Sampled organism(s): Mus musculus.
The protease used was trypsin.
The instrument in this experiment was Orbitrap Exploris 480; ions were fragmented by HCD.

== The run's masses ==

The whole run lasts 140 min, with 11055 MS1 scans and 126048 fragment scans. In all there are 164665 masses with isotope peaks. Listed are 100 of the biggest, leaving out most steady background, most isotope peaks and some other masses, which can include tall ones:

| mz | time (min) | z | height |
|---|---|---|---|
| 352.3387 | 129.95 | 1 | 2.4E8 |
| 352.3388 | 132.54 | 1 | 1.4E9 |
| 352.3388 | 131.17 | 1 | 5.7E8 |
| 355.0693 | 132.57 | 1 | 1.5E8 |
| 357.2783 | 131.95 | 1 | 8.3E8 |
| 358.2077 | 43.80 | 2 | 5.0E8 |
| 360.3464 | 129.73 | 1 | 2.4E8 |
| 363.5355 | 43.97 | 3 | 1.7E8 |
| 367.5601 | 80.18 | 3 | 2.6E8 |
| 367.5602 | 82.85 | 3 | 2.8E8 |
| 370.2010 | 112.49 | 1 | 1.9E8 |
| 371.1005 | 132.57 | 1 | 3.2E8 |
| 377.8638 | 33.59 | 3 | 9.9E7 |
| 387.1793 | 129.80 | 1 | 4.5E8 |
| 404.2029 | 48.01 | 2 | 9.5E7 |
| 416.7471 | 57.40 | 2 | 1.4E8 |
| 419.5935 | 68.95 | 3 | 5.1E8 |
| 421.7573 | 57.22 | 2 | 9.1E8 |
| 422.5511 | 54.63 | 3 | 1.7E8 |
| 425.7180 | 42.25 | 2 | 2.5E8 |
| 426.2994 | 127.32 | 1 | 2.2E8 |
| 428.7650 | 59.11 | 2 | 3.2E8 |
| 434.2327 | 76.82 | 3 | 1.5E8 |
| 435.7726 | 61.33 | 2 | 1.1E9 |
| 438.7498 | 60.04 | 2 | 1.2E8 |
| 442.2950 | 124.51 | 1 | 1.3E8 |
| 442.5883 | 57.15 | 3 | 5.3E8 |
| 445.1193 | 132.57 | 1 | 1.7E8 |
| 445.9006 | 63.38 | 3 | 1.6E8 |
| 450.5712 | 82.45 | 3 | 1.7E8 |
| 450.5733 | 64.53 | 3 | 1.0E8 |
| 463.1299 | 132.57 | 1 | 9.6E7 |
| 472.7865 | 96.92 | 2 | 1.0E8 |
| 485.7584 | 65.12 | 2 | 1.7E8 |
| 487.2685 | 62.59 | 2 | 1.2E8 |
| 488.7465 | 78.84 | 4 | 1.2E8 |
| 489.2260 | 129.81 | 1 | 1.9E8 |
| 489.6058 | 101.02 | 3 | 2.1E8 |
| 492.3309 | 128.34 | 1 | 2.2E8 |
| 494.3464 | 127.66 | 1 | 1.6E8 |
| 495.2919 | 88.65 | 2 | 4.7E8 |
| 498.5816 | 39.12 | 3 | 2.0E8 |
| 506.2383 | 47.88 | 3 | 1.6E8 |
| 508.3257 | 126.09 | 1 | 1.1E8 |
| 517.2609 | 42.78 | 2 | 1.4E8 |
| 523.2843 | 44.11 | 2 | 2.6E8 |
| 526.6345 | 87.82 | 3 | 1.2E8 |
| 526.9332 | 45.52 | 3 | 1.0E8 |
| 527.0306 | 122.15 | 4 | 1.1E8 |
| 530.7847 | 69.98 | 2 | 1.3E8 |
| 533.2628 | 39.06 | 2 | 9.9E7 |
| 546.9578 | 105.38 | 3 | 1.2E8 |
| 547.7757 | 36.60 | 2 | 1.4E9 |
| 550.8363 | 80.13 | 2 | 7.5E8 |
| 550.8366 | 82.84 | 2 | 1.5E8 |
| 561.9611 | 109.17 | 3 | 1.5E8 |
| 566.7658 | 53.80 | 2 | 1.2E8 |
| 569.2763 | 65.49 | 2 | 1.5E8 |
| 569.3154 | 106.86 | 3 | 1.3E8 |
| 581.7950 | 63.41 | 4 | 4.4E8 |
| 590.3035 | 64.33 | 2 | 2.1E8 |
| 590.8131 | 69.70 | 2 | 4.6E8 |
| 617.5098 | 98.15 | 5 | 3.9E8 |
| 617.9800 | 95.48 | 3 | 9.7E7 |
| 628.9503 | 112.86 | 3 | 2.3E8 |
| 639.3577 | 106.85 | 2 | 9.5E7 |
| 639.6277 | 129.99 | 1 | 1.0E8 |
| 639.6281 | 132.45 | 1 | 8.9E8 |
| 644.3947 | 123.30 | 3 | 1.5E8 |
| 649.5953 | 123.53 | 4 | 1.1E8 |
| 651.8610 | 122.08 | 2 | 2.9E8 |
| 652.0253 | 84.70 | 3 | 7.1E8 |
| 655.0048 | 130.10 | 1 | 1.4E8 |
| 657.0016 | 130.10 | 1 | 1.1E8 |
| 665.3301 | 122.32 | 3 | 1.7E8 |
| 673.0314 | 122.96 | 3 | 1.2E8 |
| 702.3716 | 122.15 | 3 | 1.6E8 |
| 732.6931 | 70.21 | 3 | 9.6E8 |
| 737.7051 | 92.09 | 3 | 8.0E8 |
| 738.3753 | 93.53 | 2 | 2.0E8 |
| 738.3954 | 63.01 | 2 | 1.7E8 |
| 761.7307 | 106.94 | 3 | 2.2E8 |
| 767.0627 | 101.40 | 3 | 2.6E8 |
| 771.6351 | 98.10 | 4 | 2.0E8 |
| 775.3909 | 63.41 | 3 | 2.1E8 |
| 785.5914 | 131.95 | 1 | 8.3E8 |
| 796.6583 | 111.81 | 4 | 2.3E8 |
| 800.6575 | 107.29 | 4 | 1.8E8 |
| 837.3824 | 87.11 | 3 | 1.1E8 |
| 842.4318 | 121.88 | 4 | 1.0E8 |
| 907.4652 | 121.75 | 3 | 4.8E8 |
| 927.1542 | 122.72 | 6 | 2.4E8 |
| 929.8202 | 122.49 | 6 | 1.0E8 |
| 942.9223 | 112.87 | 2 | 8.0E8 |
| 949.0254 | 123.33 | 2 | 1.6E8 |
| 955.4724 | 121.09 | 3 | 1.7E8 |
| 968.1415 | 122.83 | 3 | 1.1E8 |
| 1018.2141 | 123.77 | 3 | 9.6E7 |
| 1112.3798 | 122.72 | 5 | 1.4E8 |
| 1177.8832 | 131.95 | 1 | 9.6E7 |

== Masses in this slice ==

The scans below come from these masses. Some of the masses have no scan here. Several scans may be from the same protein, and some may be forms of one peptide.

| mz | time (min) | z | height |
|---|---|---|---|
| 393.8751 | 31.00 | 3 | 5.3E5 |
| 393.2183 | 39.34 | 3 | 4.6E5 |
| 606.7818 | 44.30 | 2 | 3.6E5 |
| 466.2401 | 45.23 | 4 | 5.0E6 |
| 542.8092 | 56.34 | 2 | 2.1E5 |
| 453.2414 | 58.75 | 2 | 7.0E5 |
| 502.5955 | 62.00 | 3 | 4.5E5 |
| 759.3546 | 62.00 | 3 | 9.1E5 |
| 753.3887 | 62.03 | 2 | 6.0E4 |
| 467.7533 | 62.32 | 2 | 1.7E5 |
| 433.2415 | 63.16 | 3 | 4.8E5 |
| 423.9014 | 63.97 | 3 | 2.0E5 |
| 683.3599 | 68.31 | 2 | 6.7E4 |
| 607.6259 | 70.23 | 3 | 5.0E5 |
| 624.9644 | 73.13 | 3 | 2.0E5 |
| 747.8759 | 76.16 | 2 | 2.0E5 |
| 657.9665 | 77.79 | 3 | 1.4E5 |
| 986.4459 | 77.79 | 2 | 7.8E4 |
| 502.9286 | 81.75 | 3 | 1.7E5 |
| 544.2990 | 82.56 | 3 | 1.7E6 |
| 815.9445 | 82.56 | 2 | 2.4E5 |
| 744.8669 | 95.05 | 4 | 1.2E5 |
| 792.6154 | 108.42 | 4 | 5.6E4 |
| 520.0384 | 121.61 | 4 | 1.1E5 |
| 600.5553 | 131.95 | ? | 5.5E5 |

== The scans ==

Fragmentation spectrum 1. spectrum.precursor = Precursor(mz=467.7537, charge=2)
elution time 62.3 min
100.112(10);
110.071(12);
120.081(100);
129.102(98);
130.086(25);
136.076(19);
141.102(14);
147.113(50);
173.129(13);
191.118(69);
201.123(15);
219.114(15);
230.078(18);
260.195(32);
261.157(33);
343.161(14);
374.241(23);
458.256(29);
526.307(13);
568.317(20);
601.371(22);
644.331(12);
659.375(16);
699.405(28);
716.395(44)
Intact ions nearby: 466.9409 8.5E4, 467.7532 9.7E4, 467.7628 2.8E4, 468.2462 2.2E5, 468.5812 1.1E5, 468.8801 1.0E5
Identified fragments: 147.113 (y1); 261.157 (y2); 374.241 (y3); 601.371 (y5); 716.395 (y6); 219.114 (b2); 129.102 (y1-18); 130.086 (y1-17); 191.118 (a2); 230.078 (internal-DN); 343.161 (internal-DNI); 120.081 (imm F)
Candidate sequences:
  AFDNIINK (0.99)
From: Dedicator of cytokinesis protein 8 (Dock8, Q8C147)

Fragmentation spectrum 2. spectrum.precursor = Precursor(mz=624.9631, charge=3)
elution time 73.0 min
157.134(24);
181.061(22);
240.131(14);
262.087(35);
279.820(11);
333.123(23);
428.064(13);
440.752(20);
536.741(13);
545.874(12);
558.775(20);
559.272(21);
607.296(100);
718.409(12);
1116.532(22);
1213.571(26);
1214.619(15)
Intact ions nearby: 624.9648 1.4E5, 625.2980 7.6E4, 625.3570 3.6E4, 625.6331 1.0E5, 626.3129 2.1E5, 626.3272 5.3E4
Identified fragments: 1116.532 (y10); 558.775 (y10(2+)); 1213.571 (y11); 607.296 (y11(2+)); 262.087 (b2); 333.123 (b3); 559.272 (y10(2+) isotope)
Candidate sequences:
  NM(ox)AVLDPPDADHLYSAK (0.90)
From: Cell division cycle and apoptosis regulator protein 1 (Ccar1, Q8CH18)

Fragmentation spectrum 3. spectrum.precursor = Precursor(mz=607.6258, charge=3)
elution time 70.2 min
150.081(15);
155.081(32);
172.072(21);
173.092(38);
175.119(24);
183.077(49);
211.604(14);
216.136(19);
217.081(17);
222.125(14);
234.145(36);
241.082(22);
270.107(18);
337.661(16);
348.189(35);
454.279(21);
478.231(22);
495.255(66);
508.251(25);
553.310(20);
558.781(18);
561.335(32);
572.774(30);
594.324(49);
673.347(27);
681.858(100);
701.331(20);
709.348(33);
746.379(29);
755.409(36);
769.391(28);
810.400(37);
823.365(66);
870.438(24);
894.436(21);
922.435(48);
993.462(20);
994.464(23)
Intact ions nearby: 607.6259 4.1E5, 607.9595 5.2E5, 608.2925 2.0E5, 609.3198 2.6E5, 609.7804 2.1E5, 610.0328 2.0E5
Identified fragments: 234.145 (y2); 348.189 (y3); 495.255 (y4); 594.324 (y5); 709.348 (y6); 810.400 (y7); 681.858 (y12(2+)); 746.379 (y13(2+)); 216.136 (y2-18); 478.231 (y4-17); 673.347 (y12-17(2+)); 183.077 (b2-18); 823.365 (b7-18); 922.435 (b8-18); 993.462 (b9-18); 994.464 (b9-17); 173.092 (a2); 217.081 (internal-TD); 553.310 (internal-PREVA)
Candidate sequences:
  EAEEPREVATDVFNSK (0.99)
From: Tumor necrosis factor alpha-induced protein 8 (Tnfaip8, Q921Z5)

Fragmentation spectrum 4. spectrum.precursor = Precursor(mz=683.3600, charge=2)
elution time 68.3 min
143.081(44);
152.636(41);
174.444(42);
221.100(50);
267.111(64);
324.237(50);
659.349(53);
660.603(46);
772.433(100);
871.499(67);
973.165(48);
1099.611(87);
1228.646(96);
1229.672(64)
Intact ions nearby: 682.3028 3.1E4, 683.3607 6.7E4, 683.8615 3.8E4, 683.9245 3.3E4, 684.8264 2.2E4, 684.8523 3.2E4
Identified fragments: 659.349 (y6); 772.433 (y7); 871.499 (y8); 1099.611 (y10); 1228.646 (y11); 267.111 (b2)
Candidate sequences:
  HEDLVLGEQIGR (0.90)
From: Tyrosine-protein kinase Fes/Fps (Fes, P16879)

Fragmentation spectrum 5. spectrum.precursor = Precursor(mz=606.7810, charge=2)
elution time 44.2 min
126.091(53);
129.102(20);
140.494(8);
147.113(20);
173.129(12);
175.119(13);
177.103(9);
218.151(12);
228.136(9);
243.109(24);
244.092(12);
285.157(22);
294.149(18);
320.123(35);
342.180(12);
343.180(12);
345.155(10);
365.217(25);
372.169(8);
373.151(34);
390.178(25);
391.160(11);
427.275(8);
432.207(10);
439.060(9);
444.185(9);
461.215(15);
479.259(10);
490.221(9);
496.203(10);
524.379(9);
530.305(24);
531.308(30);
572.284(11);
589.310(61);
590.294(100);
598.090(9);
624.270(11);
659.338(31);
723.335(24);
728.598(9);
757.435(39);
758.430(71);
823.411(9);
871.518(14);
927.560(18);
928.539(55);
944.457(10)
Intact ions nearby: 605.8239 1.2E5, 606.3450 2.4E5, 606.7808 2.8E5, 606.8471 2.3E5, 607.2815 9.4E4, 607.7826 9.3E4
Identified fragments: 147.113 (y1); 294.149 (y2); 496.203 (y4); 624.270 (y5); 723.335 (y6); 320.123 (b3); 391.160 (b4); 490.221 (b5); 129.102 (y1-18); 432.207 (y4-64); 659.338 (y6-64); 373.151 (b4-18); 177.103 (a2)
Candidate sequences:
  FGDAVVQSDM(ox)K (0.99)
From: Heat shock 70 kDa protein 1A (Hspa1a, Q61696) (or a close relative)

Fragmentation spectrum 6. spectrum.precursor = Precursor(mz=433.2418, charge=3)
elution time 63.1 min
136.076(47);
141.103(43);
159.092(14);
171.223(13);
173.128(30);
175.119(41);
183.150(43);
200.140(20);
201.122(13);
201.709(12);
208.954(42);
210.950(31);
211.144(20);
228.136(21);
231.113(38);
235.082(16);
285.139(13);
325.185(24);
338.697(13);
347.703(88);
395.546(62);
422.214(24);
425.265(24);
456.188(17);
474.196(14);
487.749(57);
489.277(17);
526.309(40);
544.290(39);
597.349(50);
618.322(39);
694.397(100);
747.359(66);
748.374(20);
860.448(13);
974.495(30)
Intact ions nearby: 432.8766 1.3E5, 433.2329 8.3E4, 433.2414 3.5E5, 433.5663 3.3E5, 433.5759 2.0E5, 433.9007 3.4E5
Identified fragments: 175.119 (y1); 489.277 (y4); 618.322 (y5); 747.359 (y6); 860.448 (y7); 974.495 (y8); 487.749 (y8(2+)); 544.290 (y9(2+)); 395.546 (y10(3+)); 211.144 (b2); 422.214 (y7-17(2+)); 183.150 (a2); 325.185 (internal-PLN)
Candidate sequences:
  LPLNIEEAKDR (0.99)
From: Apoptotic protease-activating factor 1 (Apaf1, O88879)
Likely interfering peptide: QFESLPATHIR [z=3] - 425.265 (y3); 526.309 (y4); 597.349 (y5); 694.397 (y6)

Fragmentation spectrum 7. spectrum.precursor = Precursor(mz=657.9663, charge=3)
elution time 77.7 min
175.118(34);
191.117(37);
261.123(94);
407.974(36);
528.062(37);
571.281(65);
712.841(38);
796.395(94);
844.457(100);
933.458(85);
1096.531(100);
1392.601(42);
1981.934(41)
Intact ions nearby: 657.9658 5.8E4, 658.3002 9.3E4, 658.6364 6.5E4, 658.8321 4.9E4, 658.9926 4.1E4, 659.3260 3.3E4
Identified fragments: 175.118 (y1); 796.395 (y7); 933.458 (y8); 1096.531 (y9); 712.841 (y12(2+)); 261.123 (b2)
Candidate sequences:
  (ac)-AFASEDNVYHSSNAVYR (0.90)
From: Equilibrative nucleoside transporter 3 (Slc29a3, Q99P65)

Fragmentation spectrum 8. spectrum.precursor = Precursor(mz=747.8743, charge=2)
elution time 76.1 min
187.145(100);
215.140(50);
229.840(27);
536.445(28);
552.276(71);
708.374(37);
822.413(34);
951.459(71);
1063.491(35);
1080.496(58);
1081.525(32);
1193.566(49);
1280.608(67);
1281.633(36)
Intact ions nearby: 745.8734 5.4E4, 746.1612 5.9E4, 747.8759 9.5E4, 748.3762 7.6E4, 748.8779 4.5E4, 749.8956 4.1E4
Identified fragments: 552.276 (y5); 708.374 (y7); 822.413 (y8); 951.459 (y9); 1080.496 (y10); 1193.566 (y11); 1280.608 (y12); 215.140 (b2); 187.145 (a2)
Candidate sequences:
  TLSLEENGVGSNFK (0.99)
From: Dedicator of cytokinesis protein 8 (Dock8, Q8C147)

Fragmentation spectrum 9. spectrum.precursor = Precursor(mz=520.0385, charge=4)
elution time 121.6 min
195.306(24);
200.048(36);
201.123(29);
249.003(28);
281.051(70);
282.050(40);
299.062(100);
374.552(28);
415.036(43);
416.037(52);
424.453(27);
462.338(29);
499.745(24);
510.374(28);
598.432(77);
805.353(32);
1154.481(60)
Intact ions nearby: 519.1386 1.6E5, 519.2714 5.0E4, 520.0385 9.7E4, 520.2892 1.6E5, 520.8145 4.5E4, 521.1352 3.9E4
Identified fragments: 598.432 (y5); 462.338 (y8(2+)); 805.353 (b6); 1154.481 (b9)
Candidate sequences:
  EDRFQEFSDIVIPLIKK (0.60)
From: Proteasome adapter and scaffold protein ECM29 (Ecpas, Q6PDI5), if the peptide is right

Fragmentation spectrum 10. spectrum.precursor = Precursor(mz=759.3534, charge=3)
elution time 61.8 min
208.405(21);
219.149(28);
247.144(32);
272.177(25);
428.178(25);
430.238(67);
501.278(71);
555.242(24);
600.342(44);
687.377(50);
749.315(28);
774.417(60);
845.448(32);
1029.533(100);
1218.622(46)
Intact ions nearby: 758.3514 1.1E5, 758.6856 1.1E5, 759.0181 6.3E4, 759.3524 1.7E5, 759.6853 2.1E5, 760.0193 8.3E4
Identified fragments: 430.238 (y4); 501.278 (y5); 600.342 (y6); 687.377 (y7); 774.417 (y8); 845.448 (y9); 1029.533 (y11); 247.144 (b2); 749.315 (b7); 219.149 (a2); 428.178 (internal-PSQD)
Candidate sequences:
  VFSGEDNPSQDAPSASSVAPASR (0.90)
From: Equilibrative nucleoside transporter 3 (Slc29a3, Q99P65)

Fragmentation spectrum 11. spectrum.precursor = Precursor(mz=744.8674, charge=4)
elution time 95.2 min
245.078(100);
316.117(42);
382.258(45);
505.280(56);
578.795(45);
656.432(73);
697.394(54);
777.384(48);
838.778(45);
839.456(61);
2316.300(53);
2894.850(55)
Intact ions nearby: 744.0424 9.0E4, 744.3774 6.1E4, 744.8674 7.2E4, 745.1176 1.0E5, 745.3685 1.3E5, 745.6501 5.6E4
Identified fragments: 656.432 (y6); 697.394 (y13(2+)); 838.778 (y24(3+)); 245.078 (b2); 316.117 (b3)
Candidate sequences:
  DEAM(ox)AIGGHWSPSLDGPNPEKDPSVLIK (0.60)
From: Cell division cycle and apoptosis regulator protein 1 (Ccar1, Q8CH18), if the peptide is right

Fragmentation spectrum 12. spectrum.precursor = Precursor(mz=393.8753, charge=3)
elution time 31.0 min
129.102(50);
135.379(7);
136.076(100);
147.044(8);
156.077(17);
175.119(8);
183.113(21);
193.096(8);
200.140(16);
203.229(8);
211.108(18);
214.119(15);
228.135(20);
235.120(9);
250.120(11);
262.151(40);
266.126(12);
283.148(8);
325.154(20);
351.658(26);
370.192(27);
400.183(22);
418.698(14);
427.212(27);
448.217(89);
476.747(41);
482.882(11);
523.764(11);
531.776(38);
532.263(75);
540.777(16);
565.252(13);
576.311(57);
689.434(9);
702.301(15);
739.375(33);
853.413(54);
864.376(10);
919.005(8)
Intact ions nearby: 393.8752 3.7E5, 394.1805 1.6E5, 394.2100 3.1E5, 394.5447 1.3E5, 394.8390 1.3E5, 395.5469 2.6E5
Identified fragments: 175.119 (y1); 262.151 (y2); 448.217 (y4); 576.311 (y5); 739.375 (y6); 370.192 (y6(2+)); 853.413 (y7); 427.212 (y7(2+)); 476.747 (y8(2+)); 540.777 (y9(2+)); 228.135 (b2); 418.698 (y7-17(2+)); 531.776 (y9-18(2+)); 532.263 (y9-17(2+)); 211.108 (b2-17); 200.140 (a2); 214.119 (internal-VN); 136.076 (imm Y)
Candidate sequences:
  VQVNYKGESR (0.99)
From: Heat shock 70 kDa protein 1A (Hspa1a, Q61696) (or a close relative)

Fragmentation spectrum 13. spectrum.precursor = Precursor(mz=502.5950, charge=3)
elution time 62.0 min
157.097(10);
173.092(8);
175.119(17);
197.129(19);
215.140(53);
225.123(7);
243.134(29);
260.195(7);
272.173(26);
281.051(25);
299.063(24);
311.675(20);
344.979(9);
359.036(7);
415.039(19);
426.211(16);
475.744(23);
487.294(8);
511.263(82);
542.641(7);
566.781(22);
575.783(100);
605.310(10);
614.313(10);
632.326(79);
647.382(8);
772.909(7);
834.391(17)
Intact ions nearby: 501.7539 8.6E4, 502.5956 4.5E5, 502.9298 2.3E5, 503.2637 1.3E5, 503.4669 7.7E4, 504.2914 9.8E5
Identified fragments: 175.119 (y1); 311.675 (y4(2+)); 426.211 (y6(2+)); 475.744 (y7(2+)); 511.263 (y8(2+)); 575.783 (y9(2+)); 632.326 (y10(2+)); 243.134 (b2); 605.310 (y4-17); 834.391 (y6-17); 566.781 (y9-18(2+)); 225.123 (b2-18); 215.140 (a2)
Candidate sequences:
  ELLEAVNDRYQR (0.99)
From: Protein PML (Pml, Q60953)

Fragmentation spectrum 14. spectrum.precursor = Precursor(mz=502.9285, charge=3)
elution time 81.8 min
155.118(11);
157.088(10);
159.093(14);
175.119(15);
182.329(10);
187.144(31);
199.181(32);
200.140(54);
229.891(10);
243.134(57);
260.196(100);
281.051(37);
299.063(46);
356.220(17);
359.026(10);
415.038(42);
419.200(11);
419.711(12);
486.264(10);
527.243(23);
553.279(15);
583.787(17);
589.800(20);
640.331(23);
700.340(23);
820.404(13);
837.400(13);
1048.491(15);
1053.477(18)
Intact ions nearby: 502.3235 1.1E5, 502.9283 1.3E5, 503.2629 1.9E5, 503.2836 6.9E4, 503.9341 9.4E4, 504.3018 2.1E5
Identified fragments: 175.119 (y1); 553.279 (y4); 700.340 (y5); 837.400 (y6); 419.200 (y6(2+)); 1053.477 (y8); 527.243 (y8(2+)); 583.787 (y9(2+)); 640.331 (y10(2+)); 200.140 (a2)
Candidate sequences:
  NILLTDHFQYSR (0.99)
From: Solute carrier family 35 member E1 (Slc35e1, Q8CD26)

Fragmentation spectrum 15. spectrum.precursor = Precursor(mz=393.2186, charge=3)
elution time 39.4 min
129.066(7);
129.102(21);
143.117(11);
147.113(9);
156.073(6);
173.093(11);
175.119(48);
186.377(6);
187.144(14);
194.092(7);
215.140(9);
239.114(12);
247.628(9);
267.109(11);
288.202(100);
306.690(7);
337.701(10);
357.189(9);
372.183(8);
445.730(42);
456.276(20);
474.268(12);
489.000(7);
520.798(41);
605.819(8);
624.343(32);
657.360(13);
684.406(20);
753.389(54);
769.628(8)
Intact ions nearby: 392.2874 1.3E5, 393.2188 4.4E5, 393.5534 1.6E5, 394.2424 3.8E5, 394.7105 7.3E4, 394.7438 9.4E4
Identified fragments: 175.119 (y1); 288.202 (y2); 474.268 (y4); 684.406 (y6); 456.276 (y8(2+)); 520.798 (y9(2+)); 267.109 (b2); 247.628 (b4(2+)); 445.730 (b8(2+)); 239.114 (a2); 357.189 (internal-EAR)
Candidate sequences:
  HEARPLADLR (0.99)
From: Protein PML (Pml, Q60953)

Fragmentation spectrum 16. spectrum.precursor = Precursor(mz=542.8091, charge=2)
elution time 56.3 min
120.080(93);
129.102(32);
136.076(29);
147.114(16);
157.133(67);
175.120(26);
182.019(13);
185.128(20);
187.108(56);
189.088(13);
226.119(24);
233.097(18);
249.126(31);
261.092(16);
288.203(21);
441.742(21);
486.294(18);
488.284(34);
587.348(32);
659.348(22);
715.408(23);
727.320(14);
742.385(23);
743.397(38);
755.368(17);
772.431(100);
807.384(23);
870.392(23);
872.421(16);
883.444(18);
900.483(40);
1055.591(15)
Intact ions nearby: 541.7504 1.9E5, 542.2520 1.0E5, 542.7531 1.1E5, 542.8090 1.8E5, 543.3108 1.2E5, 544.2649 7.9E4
Identified fragments: 175.120 (y1); 288.203 (y2); 488.284 (y4); 587.348 (y5); 715.408 (y6); 772.431 (y7); 900.483 (y8); 185.128 (b2); 441.742 (y8-18(2+)); 157.133 (a2)
Candidate sequences:
  ALQGQVAELR (0.99)
From: Rho GTPase-activating protein 22 (Arhgap22, Q8BL80)

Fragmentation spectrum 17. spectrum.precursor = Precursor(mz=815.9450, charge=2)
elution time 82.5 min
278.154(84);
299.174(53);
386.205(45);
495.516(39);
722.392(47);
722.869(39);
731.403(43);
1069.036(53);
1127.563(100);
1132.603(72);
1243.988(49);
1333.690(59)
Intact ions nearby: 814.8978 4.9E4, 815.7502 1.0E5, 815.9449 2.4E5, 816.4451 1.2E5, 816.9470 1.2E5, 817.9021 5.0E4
Identified fragments: 278.154 (y2); 1132.603 (y10); 299.174 (b3); 386.205 (b4); 1127.563 (b11); 722.392 (y13-17(2+))
Candidate sequences:
  AVQSLDKNGVDLLMK (0.90)
From: Actin-related protein 2/3 complex subunit 5 (Arpc5, Q9CPW4)

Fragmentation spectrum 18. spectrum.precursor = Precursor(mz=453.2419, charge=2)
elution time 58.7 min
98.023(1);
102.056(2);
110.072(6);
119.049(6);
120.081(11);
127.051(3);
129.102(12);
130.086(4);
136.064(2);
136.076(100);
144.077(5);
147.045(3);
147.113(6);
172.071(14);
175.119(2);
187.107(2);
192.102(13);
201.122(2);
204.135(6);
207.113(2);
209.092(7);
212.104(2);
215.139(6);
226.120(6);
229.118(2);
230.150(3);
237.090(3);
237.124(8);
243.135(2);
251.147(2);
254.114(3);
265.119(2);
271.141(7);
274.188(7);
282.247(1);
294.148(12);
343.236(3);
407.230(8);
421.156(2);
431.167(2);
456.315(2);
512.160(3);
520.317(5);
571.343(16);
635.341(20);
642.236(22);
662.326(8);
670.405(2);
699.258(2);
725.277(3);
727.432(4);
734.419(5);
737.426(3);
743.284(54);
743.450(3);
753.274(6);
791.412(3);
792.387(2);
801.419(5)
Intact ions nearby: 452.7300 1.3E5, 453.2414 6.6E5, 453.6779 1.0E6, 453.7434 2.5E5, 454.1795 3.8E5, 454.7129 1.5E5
Identified fragments: 147.113 (y1); 294.148 (y2); 407.230 (y3); 520.317 (y4); 635.341 (y5); 734.419 (y6); 172.071 (b2); 271.141 (b3); 129.102 (y1-18); 130.086 (y1-17); 230.150 (y2-64); 343.236 (y3-64); 456.315 (y4-64); 571.343 (y5-64); 727.432 (y7-64); 254.114 (b3-17); 144.077 (a2)
Candidate sequences:
  NGVDLLM(ox)K (0.99)
From: Actin-related protein 2/3 complex subunit 5 (Arpc5, Q9CPW4)

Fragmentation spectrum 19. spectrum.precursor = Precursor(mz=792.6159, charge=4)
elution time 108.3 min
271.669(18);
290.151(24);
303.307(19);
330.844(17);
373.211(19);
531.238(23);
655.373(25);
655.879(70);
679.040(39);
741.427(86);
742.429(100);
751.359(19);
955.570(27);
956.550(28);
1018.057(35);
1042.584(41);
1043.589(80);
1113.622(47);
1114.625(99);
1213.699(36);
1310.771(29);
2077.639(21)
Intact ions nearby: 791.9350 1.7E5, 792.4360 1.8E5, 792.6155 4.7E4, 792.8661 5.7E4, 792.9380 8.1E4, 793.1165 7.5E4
Identified fragments: no ion series assigned
Candidate sequences: no reliable match

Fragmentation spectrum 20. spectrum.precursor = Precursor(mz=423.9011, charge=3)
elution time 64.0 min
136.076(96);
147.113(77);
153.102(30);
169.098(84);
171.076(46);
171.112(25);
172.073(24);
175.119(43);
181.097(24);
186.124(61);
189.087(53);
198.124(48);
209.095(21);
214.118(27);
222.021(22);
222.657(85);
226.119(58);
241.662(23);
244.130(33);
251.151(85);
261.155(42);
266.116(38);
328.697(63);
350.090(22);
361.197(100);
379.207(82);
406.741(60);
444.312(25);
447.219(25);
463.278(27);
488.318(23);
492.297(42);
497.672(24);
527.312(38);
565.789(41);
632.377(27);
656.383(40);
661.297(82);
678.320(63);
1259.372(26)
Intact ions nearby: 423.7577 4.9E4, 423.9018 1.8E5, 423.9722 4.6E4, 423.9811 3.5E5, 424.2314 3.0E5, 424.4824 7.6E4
Identified fragments: 175.119 (y1); 444.312 (y3); 222.657 (y3(2+)); 656.383 (y5); 328.697 (y5(2+)); 406.741 (y7(2+)); 463.278 (y8(2+)); 527.312 (y9(2+)); 189.087 (a2)
Candidate sequences:
  SEQLGVPDLRR (0.99)
From: Methionine synthase (Mtr, A6H5Y3)

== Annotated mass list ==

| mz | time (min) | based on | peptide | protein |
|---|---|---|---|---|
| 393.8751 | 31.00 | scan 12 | VQVNYKGESR | Hspa1a (or a close relative) |
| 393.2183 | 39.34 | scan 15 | HEARPLADLR | Pml |
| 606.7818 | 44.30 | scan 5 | FGDAVVQSDM(ox)K | Hspa1a (or a close relative) |
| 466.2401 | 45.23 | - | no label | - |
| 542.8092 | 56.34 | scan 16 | ALQGQVAELR | Arhgap22 |
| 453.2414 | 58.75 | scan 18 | NGVDLLM(ox)K | Arpc5 |
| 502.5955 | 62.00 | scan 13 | ELLEAVNDRYQR | Pml |
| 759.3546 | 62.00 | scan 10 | VFSGEDNPSQDAPSASSVAPASR | Slc29a3 |
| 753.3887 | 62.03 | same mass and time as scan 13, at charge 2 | ELLEAVNDRYQR | Pml |
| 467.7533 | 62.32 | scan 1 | AFDNIINK | Dock8 |
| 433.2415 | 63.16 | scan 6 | LPLNIEEAKDR | Apaf1 |
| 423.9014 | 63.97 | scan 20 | SEQLGVPDLRR | Mtr |
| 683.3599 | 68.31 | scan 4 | HEDLVLGEQIGR | Fes |
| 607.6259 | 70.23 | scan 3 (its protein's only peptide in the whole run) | EAEEPREVATDVFNSK | Tnfaip8 (rests on one peptide) |
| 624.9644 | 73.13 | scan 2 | NM(ox)AVLDPPDADHLYSAK | Ccar1 |
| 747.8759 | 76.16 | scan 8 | TLSLEENGVGSNFK | Dock8 |
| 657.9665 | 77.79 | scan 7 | (ac)-AFASEDNVYHSSNAVYR | Slc29a3 |
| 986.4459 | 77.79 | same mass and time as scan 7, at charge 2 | (ac)-AFASEDNVYHSSNAVYR | Slc29a3 |
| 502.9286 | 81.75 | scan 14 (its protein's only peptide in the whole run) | NILLTDHFQYSR | Slc35e1 (rests on one peptide) |
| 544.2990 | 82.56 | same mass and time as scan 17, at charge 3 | AVQSLDKNGVDLLMK | Arpc5 |
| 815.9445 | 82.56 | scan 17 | AVQSLDKNGVDLLMK | Arpc5 |
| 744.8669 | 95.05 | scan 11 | DEAM(ox)AIGGHWSPSLDGPNPEKDPSVLIK (uncertain) | Ccar1, if the peptide is right |
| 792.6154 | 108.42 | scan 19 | no label | - |
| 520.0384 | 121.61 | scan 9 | EDRFQEFSDIVIPLIKK (uncertain) | Ecpas, if the peptide is right |
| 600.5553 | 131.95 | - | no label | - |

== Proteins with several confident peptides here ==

- Scans 1 and 8: 2 peptides of Dedicator of cytokinesis protein 8 (Dock8, Q8C147). These scans cover residues 450-463 and 1779-1786 of its 2100 residues.
- Scans 5 and 12: 2 peptides of Heat shock 70 kDa protein 1A (Hspa1a, Q61696). These scans cover residues 78-88 and 103-112 of its 641 residues. Each could also come from a close relative.
- Scans 7 and 10: 2 peptides of Equilibrative nucleoside transporter 3 (Slc29a3, Q99P65). These scans cover residues 2-18 and 269-291 of its 475 residues.
- Scans 13 and 15: 2 peptides of Protein PML (Pml, Q60953). These scans cover residues 166-175 and 300-311 of its 885 residues.
- Scans 17 and 18: 2 peptides of Actin-related protein 2/3 complex subunit 5 (Arpc5, Q9CPW4). These scans cover residues 94-108 of its 151 residues.